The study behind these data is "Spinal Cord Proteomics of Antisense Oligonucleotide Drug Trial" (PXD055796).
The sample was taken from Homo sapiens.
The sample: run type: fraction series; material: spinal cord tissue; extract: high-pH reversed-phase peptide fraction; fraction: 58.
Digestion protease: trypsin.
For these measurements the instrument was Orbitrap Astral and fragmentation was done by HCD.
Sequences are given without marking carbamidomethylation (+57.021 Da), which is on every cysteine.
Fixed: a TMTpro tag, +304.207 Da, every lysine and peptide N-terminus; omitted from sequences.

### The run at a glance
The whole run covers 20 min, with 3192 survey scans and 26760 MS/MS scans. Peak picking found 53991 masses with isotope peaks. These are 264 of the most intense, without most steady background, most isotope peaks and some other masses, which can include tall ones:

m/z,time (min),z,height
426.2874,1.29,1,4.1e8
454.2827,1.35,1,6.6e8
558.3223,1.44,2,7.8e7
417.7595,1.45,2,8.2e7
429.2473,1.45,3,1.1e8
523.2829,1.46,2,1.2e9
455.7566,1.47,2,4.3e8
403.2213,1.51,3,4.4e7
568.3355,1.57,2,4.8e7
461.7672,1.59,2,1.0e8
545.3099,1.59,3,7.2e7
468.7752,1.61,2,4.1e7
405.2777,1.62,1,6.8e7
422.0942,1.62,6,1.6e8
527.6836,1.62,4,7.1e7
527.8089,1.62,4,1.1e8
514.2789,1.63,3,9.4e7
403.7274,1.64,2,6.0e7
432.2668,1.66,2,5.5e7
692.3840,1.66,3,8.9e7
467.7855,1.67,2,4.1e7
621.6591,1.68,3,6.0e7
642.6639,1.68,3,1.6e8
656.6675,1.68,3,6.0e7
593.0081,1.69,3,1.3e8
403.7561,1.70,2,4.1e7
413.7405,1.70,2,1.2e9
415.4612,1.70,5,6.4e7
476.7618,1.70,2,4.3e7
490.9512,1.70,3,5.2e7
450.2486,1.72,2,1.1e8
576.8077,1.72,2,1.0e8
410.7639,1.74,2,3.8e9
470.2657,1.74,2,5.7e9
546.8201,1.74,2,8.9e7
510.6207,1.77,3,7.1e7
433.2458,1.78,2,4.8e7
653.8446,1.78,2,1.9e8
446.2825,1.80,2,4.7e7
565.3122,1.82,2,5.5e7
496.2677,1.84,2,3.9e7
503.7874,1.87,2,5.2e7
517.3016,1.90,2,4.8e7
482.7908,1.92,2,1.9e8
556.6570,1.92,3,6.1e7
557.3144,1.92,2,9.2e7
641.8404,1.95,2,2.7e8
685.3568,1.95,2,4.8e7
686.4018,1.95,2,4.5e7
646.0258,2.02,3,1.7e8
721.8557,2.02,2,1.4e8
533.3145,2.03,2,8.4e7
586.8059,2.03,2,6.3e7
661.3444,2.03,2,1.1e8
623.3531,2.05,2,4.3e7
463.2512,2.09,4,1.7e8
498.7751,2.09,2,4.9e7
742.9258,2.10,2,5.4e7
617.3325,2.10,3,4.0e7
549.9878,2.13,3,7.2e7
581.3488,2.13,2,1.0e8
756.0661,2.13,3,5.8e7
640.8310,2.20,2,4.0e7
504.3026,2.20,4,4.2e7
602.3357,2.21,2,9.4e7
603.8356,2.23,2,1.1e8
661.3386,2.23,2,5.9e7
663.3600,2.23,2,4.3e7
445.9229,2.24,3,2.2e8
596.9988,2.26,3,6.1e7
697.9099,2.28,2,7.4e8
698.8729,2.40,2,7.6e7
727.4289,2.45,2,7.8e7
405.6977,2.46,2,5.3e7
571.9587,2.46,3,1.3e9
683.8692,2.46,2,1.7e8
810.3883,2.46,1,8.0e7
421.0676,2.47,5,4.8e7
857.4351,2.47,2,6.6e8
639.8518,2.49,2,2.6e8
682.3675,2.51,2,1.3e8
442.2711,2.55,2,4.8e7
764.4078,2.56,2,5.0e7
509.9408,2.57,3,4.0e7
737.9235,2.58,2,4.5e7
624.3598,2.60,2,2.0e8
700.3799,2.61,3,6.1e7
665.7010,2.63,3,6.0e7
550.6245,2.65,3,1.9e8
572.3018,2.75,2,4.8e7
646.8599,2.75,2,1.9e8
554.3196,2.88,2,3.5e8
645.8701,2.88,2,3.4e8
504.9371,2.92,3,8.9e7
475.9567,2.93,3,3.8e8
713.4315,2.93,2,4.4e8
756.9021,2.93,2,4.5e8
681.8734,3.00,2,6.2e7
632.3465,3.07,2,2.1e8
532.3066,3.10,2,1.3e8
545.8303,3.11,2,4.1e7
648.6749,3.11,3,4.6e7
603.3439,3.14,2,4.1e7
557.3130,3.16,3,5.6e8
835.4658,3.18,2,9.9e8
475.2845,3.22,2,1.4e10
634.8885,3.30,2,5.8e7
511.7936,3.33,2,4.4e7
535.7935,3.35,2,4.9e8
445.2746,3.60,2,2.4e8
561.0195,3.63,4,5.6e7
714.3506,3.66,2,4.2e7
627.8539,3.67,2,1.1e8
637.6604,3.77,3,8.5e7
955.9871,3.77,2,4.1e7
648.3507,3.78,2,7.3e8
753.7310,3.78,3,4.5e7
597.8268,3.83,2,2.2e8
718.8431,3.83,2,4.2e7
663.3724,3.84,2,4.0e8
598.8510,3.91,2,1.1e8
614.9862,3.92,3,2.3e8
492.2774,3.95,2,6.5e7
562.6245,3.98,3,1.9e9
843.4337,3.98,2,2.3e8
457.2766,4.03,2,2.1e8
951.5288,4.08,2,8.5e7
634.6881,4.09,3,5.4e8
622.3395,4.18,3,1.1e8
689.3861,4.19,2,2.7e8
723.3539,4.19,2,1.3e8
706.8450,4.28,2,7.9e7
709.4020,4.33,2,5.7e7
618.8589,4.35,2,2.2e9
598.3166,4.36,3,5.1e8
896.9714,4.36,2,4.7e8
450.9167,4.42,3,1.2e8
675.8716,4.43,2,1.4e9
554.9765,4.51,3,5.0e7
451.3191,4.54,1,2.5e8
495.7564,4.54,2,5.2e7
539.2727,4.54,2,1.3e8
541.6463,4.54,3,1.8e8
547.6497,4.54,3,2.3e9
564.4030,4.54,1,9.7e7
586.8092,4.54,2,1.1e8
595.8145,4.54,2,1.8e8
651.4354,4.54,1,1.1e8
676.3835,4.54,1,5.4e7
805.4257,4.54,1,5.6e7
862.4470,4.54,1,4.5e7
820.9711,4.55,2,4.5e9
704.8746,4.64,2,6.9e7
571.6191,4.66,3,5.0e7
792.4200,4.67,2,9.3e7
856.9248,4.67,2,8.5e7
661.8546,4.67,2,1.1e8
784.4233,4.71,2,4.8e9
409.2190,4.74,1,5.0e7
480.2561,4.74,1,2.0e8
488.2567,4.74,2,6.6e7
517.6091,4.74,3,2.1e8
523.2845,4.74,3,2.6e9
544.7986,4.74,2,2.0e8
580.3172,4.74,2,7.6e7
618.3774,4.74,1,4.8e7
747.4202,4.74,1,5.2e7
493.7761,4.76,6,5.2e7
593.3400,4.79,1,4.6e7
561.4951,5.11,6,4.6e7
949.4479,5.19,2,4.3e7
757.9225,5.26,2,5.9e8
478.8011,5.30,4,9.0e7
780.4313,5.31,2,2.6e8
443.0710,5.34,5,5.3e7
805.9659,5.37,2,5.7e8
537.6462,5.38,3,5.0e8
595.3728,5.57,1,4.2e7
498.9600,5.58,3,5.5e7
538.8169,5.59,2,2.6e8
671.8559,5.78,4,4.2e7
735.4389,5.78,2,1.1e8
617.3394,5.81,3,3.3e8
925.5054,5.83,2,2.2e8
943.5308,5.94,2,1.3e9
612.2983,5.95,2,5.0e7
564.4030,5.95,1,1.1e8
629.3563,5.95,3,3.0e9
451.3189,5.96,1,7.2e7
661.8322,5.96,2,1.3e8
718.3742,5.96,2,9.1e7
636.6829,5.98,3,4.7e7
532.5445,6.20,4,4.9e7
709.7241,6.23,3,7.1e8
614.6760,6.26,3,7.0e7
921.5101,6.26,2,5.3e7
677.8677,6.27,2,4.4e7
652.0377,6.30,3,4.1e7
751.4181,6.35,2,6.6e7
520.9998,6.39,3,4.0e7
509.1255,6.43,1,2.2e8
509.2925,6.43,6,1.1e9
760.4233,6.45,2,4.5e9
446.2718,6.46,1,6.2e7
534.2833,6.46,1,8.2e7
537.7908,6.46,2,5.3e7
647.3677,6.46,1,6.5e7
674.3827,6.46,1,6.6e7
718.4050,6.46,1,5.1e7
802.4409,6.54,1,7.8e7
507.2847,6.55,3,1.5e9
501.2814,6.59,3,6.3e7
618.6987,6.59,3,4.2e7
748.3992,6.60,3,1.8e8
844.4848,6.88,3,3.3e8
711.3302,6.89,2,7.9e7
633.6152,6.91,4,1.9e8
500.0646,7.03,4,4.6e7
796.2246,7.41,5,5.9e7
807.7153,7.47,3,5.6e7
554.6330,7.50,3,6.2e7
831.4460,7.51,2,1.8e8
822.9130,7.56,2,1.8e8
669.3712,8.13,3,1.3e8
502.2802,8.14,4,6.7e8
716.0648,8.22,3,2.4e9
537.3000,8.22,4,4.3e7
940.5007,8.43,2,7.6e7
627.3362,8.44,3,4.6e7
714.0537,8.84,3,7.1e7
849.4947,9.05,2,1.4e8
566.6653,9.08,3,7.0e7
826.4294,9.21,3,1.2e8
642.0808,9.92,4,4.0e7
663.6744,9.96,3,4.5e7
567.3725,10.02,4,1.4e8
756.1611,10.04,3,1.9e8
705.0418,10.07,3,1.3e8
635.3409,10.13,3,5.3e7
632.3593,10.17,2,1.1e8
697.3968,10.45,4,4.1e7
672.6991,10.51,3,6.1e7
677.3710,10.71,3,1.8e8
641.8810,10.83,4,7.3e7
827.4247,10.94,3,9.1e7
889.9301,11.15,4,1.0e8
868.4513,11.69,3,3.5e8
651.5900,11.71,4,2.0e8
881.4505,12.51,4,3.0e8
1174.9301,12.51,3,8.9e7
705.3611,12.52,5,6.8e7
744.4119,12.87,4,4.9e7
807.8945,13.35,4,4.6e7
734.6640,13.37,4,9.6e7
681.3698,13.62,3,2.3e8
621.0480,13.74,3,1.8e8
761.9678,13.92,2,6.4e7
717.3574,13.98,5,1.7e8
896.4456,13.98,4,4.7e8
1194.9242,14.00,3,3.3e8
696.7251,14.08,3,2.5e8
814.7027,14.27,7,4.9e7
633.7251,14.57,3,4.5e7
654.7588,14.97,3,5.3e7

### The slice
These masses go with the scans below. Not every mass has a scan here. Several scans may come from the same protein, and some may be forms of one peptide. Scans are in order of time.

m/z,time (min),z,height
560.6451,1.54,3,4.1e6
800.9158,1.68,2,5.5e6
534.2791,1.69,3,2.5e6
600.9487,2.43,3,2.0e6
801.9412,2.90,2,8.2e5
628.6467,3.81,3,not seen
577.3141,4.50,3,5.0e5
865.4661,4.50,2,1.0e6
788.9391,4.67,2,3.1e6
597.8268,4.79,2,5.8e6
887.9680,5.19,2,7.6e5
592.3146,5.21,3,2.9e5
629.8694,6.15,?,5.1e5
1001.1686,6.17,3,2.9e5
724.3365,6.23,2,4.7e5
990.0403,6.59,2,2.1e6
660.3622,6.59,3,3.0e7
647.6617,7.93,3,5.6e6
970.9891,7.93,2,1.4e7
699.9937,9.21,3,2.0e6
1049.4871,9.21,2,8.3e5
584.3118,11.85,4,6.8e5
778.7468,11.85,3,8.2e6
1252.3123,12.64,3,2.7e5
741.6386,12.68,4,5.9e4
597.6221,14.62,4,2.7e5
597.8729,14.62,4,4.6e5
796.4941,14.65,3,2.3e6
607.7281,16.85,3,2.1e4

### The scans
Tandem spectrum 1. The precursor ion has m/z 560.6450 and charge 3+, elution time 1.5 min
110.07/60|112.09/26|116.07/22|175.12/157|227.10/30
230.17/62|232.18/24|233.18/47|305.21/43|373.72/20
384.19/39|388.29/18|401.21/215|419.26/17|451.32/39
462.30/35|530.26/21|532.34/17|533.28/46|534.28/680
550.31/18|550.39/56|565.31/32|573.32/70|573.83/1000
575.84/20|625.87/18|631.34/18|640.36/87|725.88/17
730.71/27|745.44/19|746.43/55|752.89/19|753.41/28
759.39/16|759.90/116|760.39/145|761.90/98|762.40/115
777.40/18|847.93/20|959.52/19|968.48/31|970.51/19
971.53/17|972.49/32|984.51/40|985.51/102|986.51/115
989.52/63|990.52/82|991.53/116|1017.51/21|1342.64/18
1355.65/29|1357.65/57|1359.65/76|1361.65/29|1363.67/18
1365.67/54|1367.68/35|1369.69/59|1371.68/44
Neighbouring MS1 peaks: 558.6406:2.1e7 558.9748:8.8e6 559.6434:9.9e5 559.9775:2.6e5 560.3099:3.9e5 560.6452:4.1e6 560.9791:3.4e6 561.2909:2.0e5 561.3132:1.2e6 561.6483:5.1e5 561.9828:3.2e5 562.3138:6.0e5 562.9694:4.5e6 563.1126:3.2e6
Sequence: GGDPSKEPER, high
Annotation: 112.09 is imm R-NH3; 175.12 is y1; 227.10 is int(EP); 305.21 is whole tag; 384.19 is y3-NH3; 401.21 is y3; 419.26 is b2; 530.26 is y4; 534.28 is b3; 565.31 is y7-NH3^2+; 573.83 is y7^2+; 575.84 is b6^2+; 631.34 is b4; 640.36 is b7^2+; 746.43 is int(PSKE); 753.41 is b9^2+

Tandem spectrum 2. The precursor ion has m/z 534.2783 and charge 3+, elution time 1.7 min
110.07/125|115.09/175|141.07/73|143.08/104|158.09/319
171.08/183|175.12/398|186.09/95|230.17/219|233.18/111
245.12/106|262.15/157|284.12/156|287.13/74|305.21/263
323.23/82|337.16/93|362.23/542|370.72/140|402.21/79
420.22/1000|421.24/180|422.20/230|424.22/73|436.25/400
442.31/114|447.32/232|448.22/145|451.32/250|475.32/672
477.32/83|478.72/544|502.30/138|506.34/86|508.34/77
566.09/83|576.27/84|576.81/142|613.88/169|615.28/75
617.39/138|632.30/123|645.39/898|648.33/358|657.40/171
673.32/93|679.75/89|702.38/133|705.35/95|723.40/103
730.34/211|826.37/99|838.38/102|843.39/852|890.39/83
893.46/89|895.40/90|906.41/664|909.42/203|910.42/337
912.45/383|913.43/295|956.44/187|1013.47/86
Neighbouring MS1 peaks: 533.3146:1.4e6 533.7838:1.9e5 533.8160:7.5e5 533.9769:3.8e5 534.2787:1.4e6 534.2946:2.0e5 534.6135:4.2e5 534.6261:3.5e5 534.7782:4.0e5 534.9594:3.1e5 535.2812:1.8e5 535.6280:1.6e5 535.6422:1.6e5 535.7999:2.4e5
Sequence: GLP[+15.9949]GP[+15.9949]P[+15.9949]GPQGESR, fairly high
Annotation: 143.08 is int(P[+15.9949]G-CO); 158.09 is y1-NH3; 171.08 is int(P[+15.9949]G); 175.12 is y1; 186.09 is int(QG); 245.12 is y2-NH3; 262.15 is y2; 284.12 is int(P[+15.9949]GP[+15.9949]); 305.21 is whole tag; 337.16 is y6^2+; 362.23 is b1; 422.20 is y8^2+; 447.32 is a2; 448.22 is y4; 475.32 is b2; 478.72 is y9^2+; 576.27 is y5; 617.39 is a4; 645.39 is b4; 673.32 is y6; 730.34 is y7; 826.37 is y8-NH3; 843.39 is y8; 956.44 is y9; 1013.47 is y10

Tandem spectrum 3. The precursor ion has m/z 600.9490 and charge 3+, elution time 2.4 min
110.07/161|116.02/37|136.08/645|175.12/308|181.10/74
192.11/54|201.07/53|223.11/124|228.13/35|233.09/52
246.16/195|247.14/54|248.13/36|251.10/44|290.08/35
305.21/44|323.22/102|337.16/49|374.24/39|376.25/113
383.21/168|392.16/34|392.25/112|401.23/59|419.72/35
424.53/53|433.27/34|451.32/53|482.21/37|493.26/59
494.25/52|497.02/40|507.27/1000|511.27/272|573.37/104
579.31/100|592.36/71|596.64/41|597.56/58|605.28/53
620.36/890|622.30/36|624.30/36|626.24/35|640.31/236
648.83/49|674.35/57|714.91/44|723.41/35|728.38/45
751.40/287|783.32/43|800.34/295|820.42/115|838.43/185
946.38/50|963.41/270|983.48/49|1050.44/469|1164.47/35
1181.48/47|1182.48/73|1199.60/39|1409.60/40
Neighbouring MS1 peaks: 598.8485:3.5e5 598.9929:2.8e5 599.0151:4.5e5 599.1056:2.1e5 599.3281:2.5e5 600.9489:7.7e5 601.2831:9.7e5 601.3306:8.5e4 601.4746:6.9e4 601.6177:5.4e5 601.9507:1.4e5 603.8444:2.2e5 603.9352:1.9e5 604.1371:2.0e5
Sequence: SDLMSYCEQHAR, high
Annotation: 110.07 is imm H; 136.08 is imm Y; 175.12 is y1; 192.11 is y3^2+; 246.16 is y2; 290.08 is int(CE); 305.21 is whole tag; 337.16 is int(QHA); 383.21 is y3; 392.16 is y6-NH3^2+; 392.25 is b1; 482.21 is y7^2+; 493.26 is y4-H2O; 494.25 is y4-NH3; 507.27 is b2; 511.27 is y4; 592.36 is a3; 620.36 is b3; 622.30 is y5-H2O; 640.31 is y5; 723.41 is a4; 751.40 is b4; 783.32 is y6-NH3; 800.34 is y6; 820.42 is b5-H2O; 838.43 is b5; 946.38 is y7-NH3; 963.41 is y7; 983.48 is b6-H2O; 1050.44 is y8; 1164.47 is y9-NH3; 1181.48 is y9; 1409.60 is y11

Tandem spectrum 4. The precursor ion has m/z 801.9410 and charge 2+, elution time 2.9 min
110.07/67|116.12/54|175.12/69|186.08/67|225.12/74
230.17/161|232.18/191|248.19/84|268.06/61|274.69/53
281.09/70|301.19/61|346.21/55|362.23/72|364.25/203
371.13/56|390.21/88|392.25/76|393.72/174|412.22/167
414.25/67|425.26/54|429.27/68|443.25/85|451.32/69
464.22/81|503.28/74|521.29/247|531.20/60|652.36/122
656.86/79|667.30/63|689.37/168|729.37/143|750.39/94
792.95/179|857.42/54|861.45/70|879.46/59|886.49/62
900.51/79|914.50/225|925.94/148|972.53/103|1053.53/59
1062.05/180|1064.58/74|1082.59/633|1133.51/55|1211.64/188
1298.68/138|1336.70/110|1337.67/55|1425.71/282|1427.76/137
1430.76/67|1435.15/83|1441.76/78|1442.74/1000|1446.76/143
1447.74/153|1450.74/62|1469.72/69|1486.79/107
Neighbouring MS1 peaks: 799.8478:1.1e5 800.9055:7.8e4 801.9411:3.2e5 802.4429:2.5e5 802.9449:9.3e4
Sequence: SEPAPVSQLQSR, high
Annotation: 175.12 is y1; 364.25 is a1; 390.21 is y3; 392.25 is b1; 412.22 is int(PVSQ); 503.28 is b2-H2O; 521.29 is b2; 689.37 is b4; 792.95 is p-H2O^2+; 914.50 is y8; 972.53 is b7; 1064.58 is y10-H2O; 1082.59 is y10; 1211.64 is y11

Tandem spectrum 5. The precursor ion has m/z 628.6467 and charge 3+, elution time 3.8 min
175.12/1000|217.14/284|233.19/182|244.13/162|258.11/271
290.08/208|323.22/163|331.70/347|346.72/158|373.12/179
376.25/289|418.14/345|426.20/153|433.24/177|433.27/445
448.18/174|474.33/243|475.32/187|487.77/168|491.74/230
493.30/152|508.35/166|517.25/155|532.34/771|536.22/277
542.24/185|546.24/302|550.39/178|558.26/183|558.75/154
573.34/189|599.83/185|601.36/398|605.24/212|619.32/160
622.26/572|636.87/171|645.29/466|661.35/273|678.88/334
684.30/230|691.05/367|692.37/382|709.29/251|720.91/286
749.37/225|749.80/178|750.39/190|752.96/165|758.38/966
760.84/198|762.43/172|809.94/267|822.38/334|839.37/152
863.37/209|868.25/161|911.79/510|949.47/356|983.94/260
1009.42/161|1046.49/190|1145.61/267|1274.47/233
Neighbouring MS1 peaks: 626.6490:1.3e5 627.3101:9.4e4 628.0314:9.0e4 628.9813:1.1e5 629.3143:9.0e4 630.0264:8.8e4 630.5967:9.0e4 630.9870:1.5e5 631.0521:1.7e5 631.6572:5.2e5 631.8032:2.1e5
Sequence: QVCEQLISGQM[+15.9949]N[+0.9840]R, fairly high
Annotation: 175.12 is y1; 418.14 is int(CEQ); 433.27 is b1; 532.34 is b2; 558.26 is y5-CH4SO; 605.24 is y5-NH3; 622.26 is y5; 645.29 is y6-CH4SO; 692.37 is b3; 709.29 is y6; 758.38 is y7-CH4SO; 822.38 is y7; 949.47 is b5; 1046.49 is y9-NH3

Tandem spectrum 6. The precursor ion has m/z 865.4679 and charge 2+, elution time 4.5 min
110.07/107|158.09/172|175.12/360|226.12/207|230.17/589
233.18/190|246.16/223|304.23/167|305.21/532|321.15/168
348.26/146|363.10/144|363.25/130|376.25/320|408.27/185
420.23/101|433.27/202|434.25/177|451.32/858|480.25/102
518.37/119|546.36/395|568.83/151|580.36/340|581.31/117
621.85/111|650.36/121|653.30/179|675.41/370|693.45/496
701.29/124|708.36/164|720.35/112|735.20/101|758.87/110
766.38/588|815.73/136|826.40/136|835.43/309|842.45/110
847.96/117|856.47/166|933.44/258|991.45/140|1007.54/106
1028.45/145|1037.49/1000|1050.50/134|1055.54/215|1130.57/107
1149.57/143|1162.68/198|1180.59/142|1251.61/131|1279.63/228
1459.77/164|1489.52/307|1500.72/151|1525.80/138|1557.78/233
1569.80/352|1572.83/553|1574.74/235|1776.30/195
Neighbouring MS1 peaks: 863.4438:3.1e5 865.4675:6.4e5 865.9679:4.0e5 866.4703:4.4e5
Sequence: AGLECSDIEK, high
Annotation: 305.21 is whole tag; 348.26 is a1; 376.25 is b1; 433.27 is b2; 451.32 is y1; 546.36 is b3; 580.36 is y2; 675.41 is b4; 693.45 is y3; 835.43 is b5; 856.47 is p-H2O^2+; 1037.49 is b7; 1055.54 is y6

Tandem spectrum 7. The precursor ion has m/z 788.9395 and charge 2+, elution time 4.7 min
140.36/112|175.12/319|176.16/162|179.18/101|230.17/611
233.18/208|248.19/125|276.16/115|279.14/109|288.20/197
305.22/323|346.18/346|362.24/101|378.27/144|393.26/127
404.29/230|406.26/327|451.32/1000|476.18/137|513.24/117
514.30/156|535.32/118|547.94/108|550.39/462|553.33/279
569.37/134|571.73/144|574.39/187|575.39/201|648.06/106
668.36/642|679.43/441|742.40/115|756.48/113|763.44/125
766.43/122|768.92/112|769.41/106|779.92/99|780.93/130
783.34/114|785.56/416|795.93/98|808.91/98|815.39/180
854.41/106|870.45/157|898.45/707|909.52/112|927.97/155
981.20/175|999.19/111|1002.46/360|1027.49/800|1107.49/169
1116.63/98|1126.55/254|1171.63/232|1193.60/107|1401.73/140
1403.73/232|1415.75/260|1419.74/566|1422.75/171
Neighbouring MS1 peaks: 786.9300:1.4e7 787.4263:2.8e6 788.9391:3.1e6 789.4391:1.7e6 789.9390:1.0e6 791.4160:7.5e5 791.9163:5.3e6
Sequence: TFDTEEVK, high
Annotation: 305.22 is whole tag; 378.27 is a1; 406.26 is b1; 451.32 is y1; 535.32 is b2-H2O; 550.39 is y2; 553.33 is b2; 668.36 is b3; 679.43 is y3; 769.41 is b4; 870.45 is a5; 898.45 is b5; 909.52 is y5; 1027.49 is b6; 1126.55 is b7

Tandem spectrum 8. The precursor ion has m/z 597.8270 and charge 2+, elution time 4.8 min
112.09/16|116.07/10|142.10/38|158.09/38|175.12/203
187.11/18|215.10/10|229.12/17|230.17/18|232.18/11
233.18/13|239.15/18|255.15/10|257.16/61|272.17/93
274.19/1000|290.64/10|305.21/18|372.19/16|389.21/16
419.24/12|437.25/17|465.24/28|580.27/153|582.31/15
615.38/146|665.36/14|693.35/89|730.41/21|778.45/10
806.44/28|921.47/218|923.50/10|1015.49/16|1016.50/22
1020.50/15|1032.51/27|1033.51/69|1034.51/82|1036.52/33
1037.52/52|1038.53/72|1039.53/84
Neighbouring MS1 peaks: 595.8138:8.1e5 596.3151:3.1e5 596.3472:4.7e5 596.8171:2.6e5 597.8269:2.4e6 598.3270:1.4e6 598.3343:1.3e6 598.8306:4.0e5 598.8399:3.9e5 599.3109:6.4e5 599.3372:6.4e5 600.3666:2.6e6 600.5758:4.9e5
Sequence: CDLIDVR, high
Annotation: 112.09 is imm R-NH3; 158.09 is y1-NH3; 175.12 is y1; 187.11 is int(DV-CO); 215.10 is int(DV); 229.12 is int(DL); 257.16 is y2-NH3; 274.19 is y2; 305.21 is whole tag; 372.19 is y3-NH3; 389.21 is y3; 437.25 is a1; 465.24 is b1; 580.27 is b2; 615.38 is y5; 665.36 is a3; 693.35 is b3; 730.41 is y6; 778.45 is a4; 806.44 is b4; 921.47 is b5

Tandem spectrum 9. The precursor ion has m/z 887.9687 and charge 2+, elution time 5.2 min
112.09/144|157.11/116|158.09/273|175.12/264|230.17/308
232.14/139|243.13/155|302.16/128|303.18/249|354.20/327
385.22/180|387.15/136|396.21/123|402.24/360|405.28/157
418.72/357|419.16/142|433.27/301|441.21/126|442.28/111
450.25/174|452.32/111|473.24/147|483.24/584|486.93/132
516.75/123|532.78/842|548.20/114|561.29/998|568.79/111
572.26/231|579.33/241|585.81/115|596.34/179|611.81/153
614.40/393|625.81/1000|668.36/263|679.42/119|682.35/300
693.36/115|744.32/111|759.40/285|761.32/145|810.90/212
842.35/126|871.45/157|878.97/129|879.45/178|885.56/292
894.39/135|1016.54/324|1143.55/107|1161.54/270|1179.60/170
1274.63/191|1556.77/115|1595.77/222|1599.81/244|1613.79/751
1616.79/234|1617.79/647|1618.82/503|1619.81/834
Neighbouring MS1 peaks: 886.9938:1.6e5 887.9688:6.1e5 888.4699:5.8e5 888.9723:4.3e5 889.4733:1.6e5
Sequence: QYYEGSEIVVAGR, high
Annotation: 112.09 is imm R-NH3; 157.11 is y1-H2O; 158.09 is y1-NH3; 175.12 is y1; 232.14 is y2; 303.18 is y3; 385.22 is y4-NH3; 402.24 is y4; 405.28 is a1; 433.27 is b1; 596.34 is b2; 614.40 is y6; 759.40 is b3; 878.97 is p-H2O^2+; 879.45 is p-NH3^2+; 1016.54 is y10; 1161.54 is b7; 1179.60 is y11; 1274.63 is b8

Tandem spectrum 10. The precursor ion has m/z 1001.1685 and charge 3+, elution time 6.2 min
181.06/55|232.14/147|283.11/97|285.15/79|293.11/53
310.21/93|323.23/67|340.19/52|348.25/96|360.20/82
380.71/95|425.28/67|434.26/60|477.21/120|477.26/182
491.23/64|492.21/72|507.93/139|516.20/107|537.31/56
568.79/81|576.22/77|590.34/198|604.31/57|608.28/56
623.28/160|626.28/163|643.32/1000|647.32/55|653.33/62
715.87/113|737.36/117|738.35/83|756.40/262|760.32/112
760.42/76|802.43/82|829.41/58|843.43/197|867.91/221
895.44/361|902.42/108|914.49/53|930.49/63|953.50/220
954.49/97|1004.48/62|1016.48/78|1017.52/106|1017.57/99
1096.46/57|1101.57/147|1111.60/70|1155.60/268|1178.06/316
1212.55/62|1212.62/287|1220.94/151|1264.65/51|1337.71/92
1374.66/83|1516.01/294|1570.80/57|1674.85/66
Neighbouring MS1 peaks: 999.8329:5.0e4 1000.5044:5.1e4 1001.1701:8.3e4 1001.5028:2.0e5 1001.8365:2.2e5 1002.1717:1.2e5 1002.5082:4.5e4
Sequence: GDIGP[+15.9949]P[+15.9949]GPQGPP[+15.9949]GP[+15.9949]QGPNGLSIPGEQGR, very low; else GDIGP[+15.9949]P[+15.9949]GPQGPP[+15.9949]GPQGP[+15.9949]NGLSIPGEQGR, very low; else GDIGP[+15.9949]P[+15.9949]GPQGP[+15.9949]P[+15.9949]GPQGPNGLSIPGEQGR, very low
Localization is not certain.
Annotation for the leading candidate: 232.14 is y2; 285.15 is int(NGL); 360.20 is y3; 477.26 is b2; 590.34 is b3; 604.31 is y12-NH3^2+; 626.28 is y6-NH3; 643.32 is y6; 756.40 is y7; 760.42 is b5; 843.43 is y8; 895.44 is y18^2+; 930.49 is b7; 1155.60 is b9; 1178.06 is y24^2+; 1212.62 is b10

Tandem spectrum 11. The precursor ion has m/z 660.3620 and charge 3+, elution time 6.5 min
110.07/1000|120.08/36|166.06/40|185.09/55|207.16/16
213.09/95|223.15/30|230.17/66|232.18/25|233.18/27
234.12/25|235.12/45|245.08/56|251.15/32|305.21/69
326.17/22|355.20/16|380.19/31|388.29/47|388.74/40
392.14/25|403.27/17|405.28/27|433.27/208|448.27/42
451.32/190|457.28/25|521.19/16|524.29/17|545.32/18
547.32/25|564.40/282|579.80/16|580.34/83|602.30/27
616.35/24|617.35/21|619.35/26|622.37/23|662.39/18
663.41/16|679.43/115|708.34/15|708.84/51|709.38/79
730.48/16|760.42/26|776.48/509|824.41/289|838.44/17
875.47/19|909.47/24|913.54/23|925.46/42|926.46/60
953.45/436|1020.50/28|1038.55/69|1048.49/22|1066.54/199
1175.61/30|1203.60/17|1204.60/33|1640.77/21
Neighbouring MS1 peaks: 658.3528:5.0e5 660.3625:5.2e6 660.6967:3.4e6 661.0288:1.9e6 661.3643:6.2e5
Sequence: QFEDELHPDLK, high
Annotation: 110.07 is imm H; 120.08 is imm F; 185.09 is int(PD-CO); 213.09 is int(PD); 223.15 is int(LH-CO); 235.12 is int(HP); 245.08 is int(ED); 251.15 is int(LH); 305.21 is whole tag; 326.17 is int(PDL); 380.19 is int(ELH); 388.74 is y4^2+; 392.14 is int(FED); 405.28 is a1; 433.27 is b1; 448.27 is y5-H2O^2+; 451.32 is y1; 457.28 is y5^2+; 521.19 is int(FEDE); 564.40 is y2; 580.34 is b2; 602.30 is b7^2+; 679.43 is y3; 708.34 is b9^2+; 709.38 is b3; 776.48 is y4; 824.41 is b4; 913.54 is y5; 925.46 is a5; 953.45 is b5; 1038.55 is a6; 1066.54 is b6; 1175.61 is a7; 1203.60 is b7

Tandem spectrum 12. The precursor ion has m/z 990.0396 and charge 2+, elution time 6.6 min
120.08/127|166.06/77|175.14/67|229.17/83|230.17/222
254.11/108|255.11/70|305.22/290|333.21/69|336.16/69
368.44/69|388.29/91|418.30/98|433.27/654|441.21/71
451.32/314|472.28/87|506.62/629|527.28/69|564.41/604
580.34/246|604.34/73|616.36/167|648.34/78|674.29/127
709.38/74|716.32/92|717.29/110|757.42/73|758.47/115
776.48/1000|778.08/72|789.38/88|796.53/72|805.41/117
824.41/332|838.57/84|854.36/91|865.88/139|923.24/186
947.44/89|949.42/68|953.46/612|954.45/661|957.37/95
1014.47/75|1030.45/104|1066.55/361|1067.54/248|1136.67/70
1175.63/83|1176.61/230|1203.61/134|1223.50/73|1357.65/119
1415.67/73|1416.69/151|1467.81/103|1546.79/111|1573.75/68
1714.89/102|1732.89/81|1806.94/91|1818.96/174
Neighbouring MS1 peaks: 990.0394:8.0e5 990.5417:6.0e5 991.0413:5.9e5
Same neutral mass as scan 11, at another charge and at about the same time. The peaks in common include that scan's b3, b4, b5, b6, b7, y1, y2 and y4.
Sequence: QFEDELHPDLK, high
Annotation: 120.08 is imm F; 305.22 is whole tag; 433.27 is b1; 451.32 is y1; 564.41 is y2; 580.34 is b2; 709.38 is b3; 758.47 is y4-H2O; 776.48 is y4; 824.41 is b4; 953.46 is b5; 954.45 is b5 isotope; 1066.55 is b6; 1203.61 is b7; 1415.67 is b9; 1546.79 is y10

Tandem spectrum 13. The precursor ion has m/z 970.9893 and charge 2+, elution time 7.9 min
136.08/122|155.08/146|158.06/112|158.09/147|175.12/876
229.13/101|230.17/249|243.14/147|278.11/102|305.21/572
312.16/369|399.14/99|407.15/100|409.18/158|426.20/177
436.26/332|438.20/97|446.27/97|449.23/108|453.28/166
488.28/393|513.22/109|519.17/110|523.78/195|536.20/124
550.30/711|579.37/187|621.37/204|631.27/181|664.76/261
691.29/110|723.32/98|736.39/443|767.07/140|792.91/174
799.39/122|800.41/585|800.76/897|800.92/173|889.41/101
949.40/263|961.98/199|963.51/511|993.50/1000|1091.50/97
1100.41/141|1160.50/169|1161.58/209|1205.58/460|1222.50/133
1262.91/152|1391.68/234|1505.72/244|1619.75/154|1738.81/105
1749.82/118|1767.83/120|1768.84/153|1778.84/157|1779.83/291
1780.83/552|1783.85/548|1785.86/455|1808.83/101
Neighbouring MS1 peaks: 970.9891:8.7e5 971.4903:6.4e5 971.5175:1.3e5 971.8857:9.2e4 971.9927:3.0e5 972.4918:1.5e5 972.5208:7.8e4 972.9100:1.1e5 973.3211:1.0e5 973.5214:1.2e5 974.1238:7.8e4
Sequence: MNVSPDVNYEELAR, high
Annotation: 136.08 is imm Y; 158.09 is y1-NH3; 175.12 is y1; 229.13 is y2-NH3; 305.21 is whole tag; 312.16 is int(PDV); 407.15 is int(NYE); 426.20 is int(PDVN); 436.26 is b1; 488.28 is y4; 536.20 is int(NYEE); 550.30 is b2; 621.37 is a3; 736.39 is b4; 961.98 is p-H2O^2+; 993.50 is y8; 1091.50 is y9-NH3; 1161.58 is b8; 1205.58 is y10; 1391.68 is y12; 1505.72 is y13; 1749.82 is b13-NH3

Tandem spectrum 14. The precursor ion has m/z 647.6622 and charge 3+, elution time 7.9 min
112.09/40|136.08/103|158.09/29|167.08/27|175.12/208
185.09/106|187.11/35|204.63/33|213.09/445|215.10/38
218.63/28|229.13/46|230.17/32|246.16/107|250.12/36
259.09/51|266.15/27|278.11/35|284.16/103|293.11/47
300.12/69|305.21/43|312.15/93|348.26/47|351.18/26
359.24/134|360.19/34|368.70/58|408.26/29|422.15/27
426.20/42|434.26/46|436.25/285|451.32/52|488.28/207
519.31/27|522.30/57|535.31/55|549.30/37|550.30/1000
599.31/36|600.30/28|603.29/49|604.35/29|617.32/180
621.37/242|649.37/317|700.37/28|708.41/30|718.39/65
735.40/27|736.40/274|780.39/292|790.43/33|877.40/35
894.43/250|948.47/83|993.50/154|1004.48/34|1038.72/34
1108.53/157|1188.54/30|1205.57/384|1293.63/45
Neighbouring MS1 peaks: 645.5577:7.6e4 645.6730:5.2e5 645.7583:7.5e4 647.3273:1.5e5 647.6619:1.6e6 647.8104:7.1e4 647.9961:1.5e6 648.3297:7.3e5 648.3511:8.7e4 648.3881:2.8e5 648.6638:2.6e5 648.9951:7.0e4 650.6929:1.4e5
The same neutral mass as scan 13, at another charge and at about the same time. Shared peaks include that scan's b1, b2, b4, y1, y4, y8 and y10.
Sequence: MNVSPDVNYEELAR, high
Annotation: 112.09 is imm R-NH3; 136.08 is imm Y; 158.09 is y1-NH3; 167.08 is int(SP-H2O); 175.12 is y1; 185.09 is int(SP); 187.11 is int(VS); 213.09 is int(PD); 215.10 is int(DV); 229.13 is y2-NH3; 246.16 is y2; 250.12 is int(NY-CO); 259.09 is int(EE); 266.15 is int(VSP-H2O); 278.11 is int(NY); 284.16 is int(VSP); 293.11 is int(YE); 300.12 is int(SPD); 305.21 is whole tag; 312.15 is int(PDV); 359.24 is y3; 408.26 is a1; 422.15 is int(YEE); 426.20 is int(PDVN); 436.25 is b1; 488.28 is y4; 522.30 is a2; 550.30 is b2; 599.31 is y5-H2O; 600.30 is y5-NH3; 603.29 is y10^2+; 617.32 is y5; 621.37 is a3; 649.37 is b3; 718.39 is b4-H2O; 736.40 is b4; 780.39 is y6; 877.40 is y7-NH3; 894.43 is y7; 948.47 is b6; 993.50 is y8; 1108.53 is y9; 1188.54 is y10-NH3; 1205.57 is y10

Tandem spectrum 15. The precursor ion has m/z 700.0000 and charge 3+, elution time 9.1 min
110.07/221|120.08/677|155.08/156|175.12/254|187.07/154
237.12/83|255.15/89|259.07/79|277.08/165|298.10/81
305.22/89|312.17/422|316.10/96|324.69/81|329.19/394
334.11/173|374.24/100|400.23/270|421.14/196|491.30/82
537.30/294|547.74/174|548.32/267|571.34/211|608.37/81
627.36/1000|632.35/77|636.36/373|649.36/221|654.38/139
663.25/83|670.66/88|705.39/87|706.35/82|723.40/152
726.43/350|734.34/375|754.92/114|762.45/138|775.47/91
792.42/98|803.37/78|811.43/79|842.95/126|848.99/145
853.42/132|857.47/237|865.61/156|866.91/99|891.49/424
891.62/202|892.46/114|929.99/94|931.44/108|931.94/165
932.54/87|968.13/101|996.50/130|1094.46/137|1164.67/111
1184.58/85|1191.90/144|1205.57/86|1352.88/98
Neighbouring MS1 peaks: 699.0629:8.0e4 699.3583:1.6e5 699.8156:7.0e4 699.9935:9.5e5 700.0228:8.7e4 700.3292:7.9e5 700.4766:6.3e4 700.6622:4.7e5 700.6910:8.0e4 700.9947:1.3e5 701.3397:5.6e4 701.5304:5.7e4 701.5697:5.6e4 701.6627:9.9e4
Sequence: WGTIEVENTTHCEFA, high
Annotation: 110.07 is imm H; 120.08 is imm F; 237.12 is y2; 305.22 is whole tag; 491.30 is b1; 548.32 is b2; 649.36 is b3; 663.25 is y5; 762.45 is b4; 866.91 is b12^2+; 891.49 is b5; 931.44 is b13^2+; 931.94 is b13^2+ isotope

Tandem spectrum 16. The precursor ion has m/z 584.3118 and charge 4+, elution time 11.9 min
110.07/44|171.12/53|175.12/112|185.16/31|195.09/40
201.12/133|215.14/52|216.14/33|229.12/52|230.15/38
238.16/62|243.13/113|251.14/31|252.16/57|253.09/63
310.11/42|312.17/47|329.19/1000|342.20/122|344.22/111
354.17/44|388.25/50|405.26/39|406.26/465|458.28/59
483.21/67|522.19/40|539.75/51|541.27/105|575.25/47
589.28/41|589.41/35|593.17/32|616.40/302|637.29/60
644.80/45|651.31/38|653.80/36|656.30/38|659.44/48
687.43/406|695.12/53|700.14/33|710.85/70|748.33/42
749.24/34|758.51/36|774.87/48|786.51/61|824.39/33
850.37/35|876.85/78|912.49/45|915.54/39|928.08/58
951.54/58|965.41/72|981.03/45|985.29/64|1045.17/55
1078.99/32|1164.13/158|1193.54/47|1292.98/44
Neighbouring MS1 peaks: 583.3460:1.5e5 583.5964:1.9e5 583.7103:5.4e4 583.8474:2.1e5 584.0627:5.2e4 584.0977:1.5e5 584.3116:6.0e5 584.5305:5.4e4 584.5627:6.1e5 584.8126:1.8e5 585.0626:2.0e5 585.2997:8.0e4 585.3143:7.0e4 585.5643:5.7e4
Sequence: TPLAVELEVLDGHDPDPGR, high
Annotation: 110.07 is imm H; 175.12 is y1; 195.09 is int(GH); 201.12 is int(VE-CO); 215.14 is int(EL-CO); 229.12 is int(VE); 243.13 is int(EL); 253.09 is int(HD); 310.11 is int(DGH); 312.17 is y3-NH3; 329.19 is y3; 342.20 is int(VEL); 406.26 is b1; 483.21 is y9^2+; 539.75 is y10^2+; 541.27 is y5; 589.28 is y11^2+; 616.40 is b3; 644.80 is y12-H2O^2+; 653.80 is y12^2+; 656.30 is y6; 659.44 is a4; 687.43 is b4; 774.87 is y14^2+; 786.51 is b5; 824.39 is y15^2+; 850.37 is y8; 915.54 is b6; 965.41 is y9

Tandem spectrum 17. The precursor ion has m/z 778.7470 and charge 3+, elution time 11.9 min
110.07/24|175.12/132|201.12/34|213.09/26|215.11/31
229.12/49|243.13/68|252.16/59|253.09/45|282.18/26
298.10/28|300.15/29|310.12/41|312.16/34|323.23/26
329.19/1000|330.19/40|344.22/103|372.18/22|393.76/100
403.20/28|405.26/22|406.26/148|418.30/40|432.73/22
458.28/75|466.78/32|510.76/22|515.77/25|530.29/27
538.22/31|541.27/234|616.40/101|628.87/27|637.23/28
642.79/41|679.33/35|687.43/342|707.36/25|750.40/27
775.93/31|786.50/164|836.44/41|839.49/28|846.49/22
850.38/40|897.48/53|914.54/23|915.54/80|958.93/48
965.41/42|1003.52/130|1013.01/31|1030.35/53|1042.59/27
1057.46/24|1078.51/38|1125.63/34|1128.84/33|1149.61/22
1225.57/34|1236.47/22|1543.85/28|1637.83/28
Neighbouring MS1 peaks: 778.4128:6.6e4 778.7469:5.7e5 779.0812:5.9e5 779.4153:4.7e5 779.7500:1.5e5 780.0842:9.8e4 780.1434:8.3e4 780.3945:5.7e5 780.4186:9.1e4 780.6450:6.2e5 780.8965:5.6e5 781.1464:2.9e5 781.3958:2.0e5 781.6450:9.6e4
Same neutral mass as scan 16, at another charge and at about the same time. Shared peaks include scan 16's b4, b5, b6, y1, y3, y5, y8 and y9.
Sequence: TPLAVELEVLDGHDPDPGR, high
Annotation: 110.07 is imm H; 175.12 is y1; 201.12 is int(VE-CO); 213.09 is int(DP); 215.11 is y2-NH3; 229.12 is int(VE); 243.13 is int(EL); 253.09 is int(HD); 282.18 is int(PLA); 300.15 is int(AVE); 310.12 is int(DGH); 312.16 is y3-NH3; 329.19 is y3; 372.18 is int(ELE); 406.26 is b1; 541.27 is y5; 616.40 is b3; 687.43 is b4; 786.50 is b5; 850.38 is y8; 897.48 is b14^2+; 915.54 is b6; 965.41 is y9; 1003.52 is b16^2+

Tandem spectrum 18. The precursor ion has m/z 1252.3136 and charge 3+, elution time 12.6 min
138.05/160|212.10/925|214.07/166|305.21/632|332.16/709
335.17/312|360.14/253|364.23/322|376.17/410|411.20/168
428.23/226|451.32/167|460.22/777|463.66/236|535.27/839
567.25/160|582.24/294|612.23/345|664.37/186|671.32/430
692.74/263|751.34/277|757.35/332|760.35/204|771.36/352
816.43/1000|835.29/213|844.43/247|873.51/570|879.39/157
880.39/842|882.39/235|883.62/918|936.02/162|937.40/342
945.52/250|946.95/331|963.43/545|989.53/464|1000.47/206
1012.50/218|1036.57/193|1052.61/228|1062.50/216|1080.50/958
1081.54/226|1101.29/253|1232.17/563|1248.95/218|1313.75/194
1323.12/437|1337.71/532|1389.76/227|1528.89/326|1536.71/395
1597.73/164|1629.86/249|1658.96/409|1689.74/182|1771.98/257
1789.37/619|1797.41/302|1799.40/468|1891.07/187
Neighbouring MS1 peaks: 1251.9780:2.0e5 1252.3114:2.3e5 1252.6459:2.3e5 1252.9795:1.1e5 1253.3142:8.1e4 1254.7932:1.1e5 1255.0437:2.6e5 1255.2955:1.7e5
Sequence: DDSEETVPNPFSQLTDQELEEYKK selected as M+1, fairly high
Annotation: 305.21 is whole tag; 332.16 is int(PFS); 360.14 is int(EET); 451.32 is y1; 460.22 is int(PFSQ); 535.27 is b2; 671.32 is int(PNPFSQ); 751.34 is b4; 880.39 is b5; 883.62 is y2; 963.43 is b6-H2O; 1062.50 is b7-H2O; 1080.50 is b7; 1232.17 is y15^2+; 1337.71 is y17^2+; 1528.89 is y7-H2O; 1771.98 is y9-H2O

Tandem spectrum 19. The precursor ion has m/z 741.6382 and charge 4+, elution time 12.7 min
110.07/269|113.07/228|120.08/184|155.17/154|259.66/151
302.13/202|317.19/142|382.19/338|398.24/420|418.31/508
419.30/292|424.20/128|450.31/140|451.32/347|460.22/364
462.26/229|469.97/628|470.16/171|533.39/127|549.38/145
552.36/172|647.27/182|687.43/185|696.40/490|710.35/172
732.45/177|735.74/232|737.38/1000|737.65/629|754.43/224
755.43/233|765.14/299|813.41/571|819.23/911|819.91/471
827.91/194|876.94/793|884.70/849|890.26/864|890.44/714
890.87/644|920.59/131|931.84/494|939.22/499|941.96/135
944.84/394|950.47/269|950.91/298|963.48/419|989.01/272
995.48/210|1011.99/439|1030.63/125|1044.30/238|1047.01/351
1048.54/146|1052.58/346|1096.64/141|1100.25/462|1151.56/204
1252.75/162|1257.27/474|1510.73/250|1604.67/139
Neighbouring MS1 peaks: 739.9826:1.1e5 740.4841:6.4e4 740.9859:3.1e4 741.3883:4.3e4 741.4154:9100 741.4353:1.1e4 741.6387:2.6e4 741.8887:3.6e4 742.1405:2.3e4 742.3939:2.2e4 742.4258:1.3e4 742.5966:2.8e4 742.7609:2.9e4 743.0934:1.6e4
Sequence: none found

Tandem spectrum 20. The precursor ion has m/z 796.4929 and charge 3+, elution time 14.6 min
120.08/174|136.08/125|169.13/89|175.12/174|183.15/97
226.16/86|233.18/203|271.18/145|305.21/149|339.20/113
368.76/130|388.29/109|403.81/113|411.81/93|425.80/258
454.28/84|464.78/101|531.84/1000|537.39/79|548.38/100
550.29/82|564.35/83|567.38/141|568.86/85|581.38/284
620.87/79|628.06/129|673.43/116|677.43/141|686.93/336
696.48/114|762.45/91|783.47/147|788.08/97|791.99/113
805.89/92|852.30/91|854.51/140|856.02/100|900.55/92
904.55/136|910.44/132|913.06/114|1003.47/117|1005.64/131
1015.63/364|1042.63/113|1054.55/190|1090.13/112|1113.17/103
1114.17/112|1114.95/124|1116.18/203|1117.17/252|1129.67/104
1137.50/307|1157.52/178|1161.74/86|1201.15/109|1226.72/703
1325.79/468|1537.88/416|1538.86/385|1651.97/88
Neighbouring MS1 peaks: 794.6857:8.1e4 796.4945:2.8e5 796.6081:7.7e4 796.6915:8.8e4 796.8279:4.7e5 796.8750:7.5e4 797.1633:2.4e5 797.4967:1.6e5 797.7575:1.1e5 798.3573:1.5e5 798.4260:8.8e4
Sequence: KLPDVPNPLQILYIR, high
Annotation: 136.08 is imm Y; 175.12 is y1; 271.18 is y2-NH3; 305.21 is whole tag; 339.20 is int(PLQ); 425.80 is b2^2+; 531.84 is b4^2+; 550.29 is int(PNPLQ); 564.35 is y4; 581.38 is b5^2+; 677.43 is y5; 686.93 is b7^2+; 783.47 is b9-NH3^2+; 791.99 is b9^2+; 856.02 is b10^2+; 1015.63 is y8; 1129.67 is y9; 1161.74 is b5; 1226.72 is y10; 1325.79 is y11; 1537.88 is y13

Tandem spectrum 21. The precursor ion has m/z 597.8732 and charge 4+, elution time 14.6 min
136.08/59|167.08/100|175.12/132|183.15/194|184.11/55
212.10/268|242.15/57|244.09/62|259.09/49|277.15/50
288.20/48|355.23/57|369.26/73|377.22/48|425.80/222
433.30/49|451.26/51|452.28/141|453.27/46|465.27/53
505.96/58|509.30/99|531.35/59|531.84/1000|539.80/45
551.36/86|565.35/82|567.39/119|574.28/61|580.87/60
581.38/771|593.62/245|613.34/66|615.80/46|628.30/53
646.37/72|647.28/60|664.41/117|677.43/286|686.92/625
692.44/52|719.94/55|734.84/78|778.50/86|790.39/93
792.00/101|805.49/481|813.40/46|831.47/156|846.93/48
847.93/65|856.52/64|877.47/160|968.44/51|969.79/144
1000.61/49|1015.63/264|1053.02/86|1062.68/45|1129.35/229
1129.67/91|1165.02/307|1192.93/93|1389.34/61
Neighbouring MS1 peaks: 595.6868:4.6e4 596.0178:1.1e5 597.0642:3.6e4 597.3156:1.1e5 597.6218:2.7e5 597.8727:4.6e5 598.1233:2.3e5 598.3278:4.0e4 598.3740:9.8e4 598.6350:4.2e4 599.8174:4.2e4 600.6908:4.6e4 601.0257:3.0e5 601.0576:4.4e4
Sequence: KLPDVPNPLQILYIR selected as M+1, high
Annotation: 136.08 is imm Y; 175.12 is y1; 184.11 is int(PN-CO); 212.10 is int(PN); 242.15 is int(LQ); 277.15 is int(LY); 288.20 is y2; 355.23 is int(LQI); 369.26 is b1^2+; 425.80 is b2^2+; 451.26 is y3; 452.28 is int(PLQI); 531.84 is b4^2+; 581.38 is b5^2+; 677.43 is y5; 686.92 is b7^2+; 792.00 is b9^2+; 805.49 is y6; 1015.63 is y8; 1062.68 is b4; 1129.67 is y9

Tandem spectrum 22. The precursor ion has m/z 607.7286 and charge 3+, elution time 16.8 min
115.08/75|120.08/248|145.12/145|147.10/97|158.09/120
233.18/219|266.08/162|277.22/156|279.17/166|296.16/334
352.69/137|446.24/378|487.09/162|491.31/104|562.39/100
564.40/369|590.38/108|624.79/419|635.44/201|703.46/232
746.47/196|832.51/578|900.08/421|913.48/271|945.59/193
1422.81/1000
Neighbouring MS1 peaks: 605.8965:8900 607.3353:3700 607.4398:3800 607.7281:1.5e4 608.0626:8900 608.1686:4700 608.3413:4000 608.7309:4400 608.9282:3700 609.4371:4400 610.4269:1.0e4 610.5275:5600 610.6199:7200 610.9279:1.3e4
Sequence: SVVLELLQALK, high
Annotation: 491.31 is b2; 562.39 is a3; 564.40 is y2; 590.38 is b3; 635.44 is y3; 703.46 is b4; 746.47 is y4-NH3; 832.51 is b5; 945.59 is b6

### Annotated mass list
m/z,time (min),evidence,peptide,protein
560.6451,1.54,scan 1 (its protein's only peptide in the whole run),GGDPSKEPER,NDUFB8 (rests on one peptide)
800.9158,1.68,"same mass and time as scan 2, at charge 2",GLP[+15.9949]GP[+15.9949]P[+15.9949]GPQGESR,COL12A1
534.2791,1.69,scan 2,GLP[+15.9949]GP[+15.9949]P[+15.9949]GPQGESR,COL12A1
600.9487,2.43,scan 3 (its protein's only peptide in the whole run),SDLMSYCEQHAR,GNG7 (rests on one peptide)
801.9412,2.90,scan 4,SEPAPVSQLQSR,SEPTIN9
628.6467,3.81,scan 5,QVCEQLISGQM[+15.9949]N[+0.9840]R,COL12A1
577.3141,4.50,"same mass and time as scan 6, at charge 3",AGLECSDIEK,KALRN
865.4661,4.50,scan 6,AGLECSDIEK,KALRN
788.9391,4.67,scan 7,TFDTEEVK,COL12A1
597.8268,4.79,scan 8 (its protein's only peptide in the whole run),CDLIDVR,RAB22A (rests on one peptide)
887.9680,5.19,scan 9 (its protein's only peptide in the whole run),QYYEGSEIVVAGR,ITIH1 (rests on one peptide)
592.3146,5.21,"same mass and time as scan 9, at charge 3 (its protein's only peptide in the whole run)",QYYEGSEIVVAGR,ITIH1 (rests on one peptide)
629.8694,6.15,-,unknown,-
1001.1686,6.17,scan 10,GDIGP[+15.9949]P[+15.9949]GPQGPP[+15.9949]GP[+15.9949]QGPNGLSIPGEQGR (only a guess),"COL12A1, if the peptide is right"
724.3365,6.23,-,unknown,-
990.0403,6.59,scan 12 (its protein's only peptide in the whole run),QFEDELHPDLK,PPIL1 (rests on one peptide)
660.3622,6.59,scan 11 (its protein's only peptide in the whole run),QFEDELHPDLK,PPIL1 (rests on one peptide)
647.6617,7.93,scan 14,MNVSPDVNYEELAR,PSMC3
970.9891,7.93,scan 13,MNVSPDVNYEELAR,PSMC3
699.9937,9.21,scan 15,WGTIEVENTTHCEFA,SEPTIN9
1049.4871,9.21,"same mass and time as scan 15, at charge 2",WGTIEVENTTHCEFA,SEPTIN9
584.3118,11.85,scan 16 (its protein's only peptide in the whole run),TPLAVELEVLDGHDPDPGR,ACOT1 (or a close relative) (rests on one peptide)
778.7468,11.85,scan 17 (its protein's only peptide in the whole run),TPLAVELEVLDGHDPDPGR,ACOT1 (or a close relative) (rests on one peptide)
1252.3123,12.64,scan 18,DDSEETVPNPFSQLTDQELEEYKK selected as M+1,ADD2
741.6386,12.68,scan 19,unknown,-
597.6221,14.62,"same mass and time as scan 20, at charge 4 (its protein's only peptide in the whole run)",KLPDVPNPLQILYIR,FLAD1 (rests on one peptide)
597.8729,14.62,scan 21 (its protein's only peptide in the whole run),KLPDVPNPLQILYIR selected as M+1,FLAD1 (rests on one peptide)
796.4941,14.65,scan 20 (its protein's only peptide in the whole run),KLPDVPNPLQILYIR,FLAD1 (rests on one peptide)
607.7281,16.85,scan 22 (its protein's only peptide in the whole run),SVVLELLQALK,UNC79 (rests on one peptide)

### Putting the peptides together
- Scans 2, 5 and 7: 3 peptides of Collagen alpha-1(XII) chain (COL12A1, Q99715). These scans cover residues 2634-2641, 2910-2922 and 2998-3010 of its 3063 residues. Scan 10 may belong here too.
- Scans 4 and 15: 2 peptides of Septin-9 (SEPTIN9, Q9UHD8). These scans cover residues 211-222 and 520-534 of its 586 residues.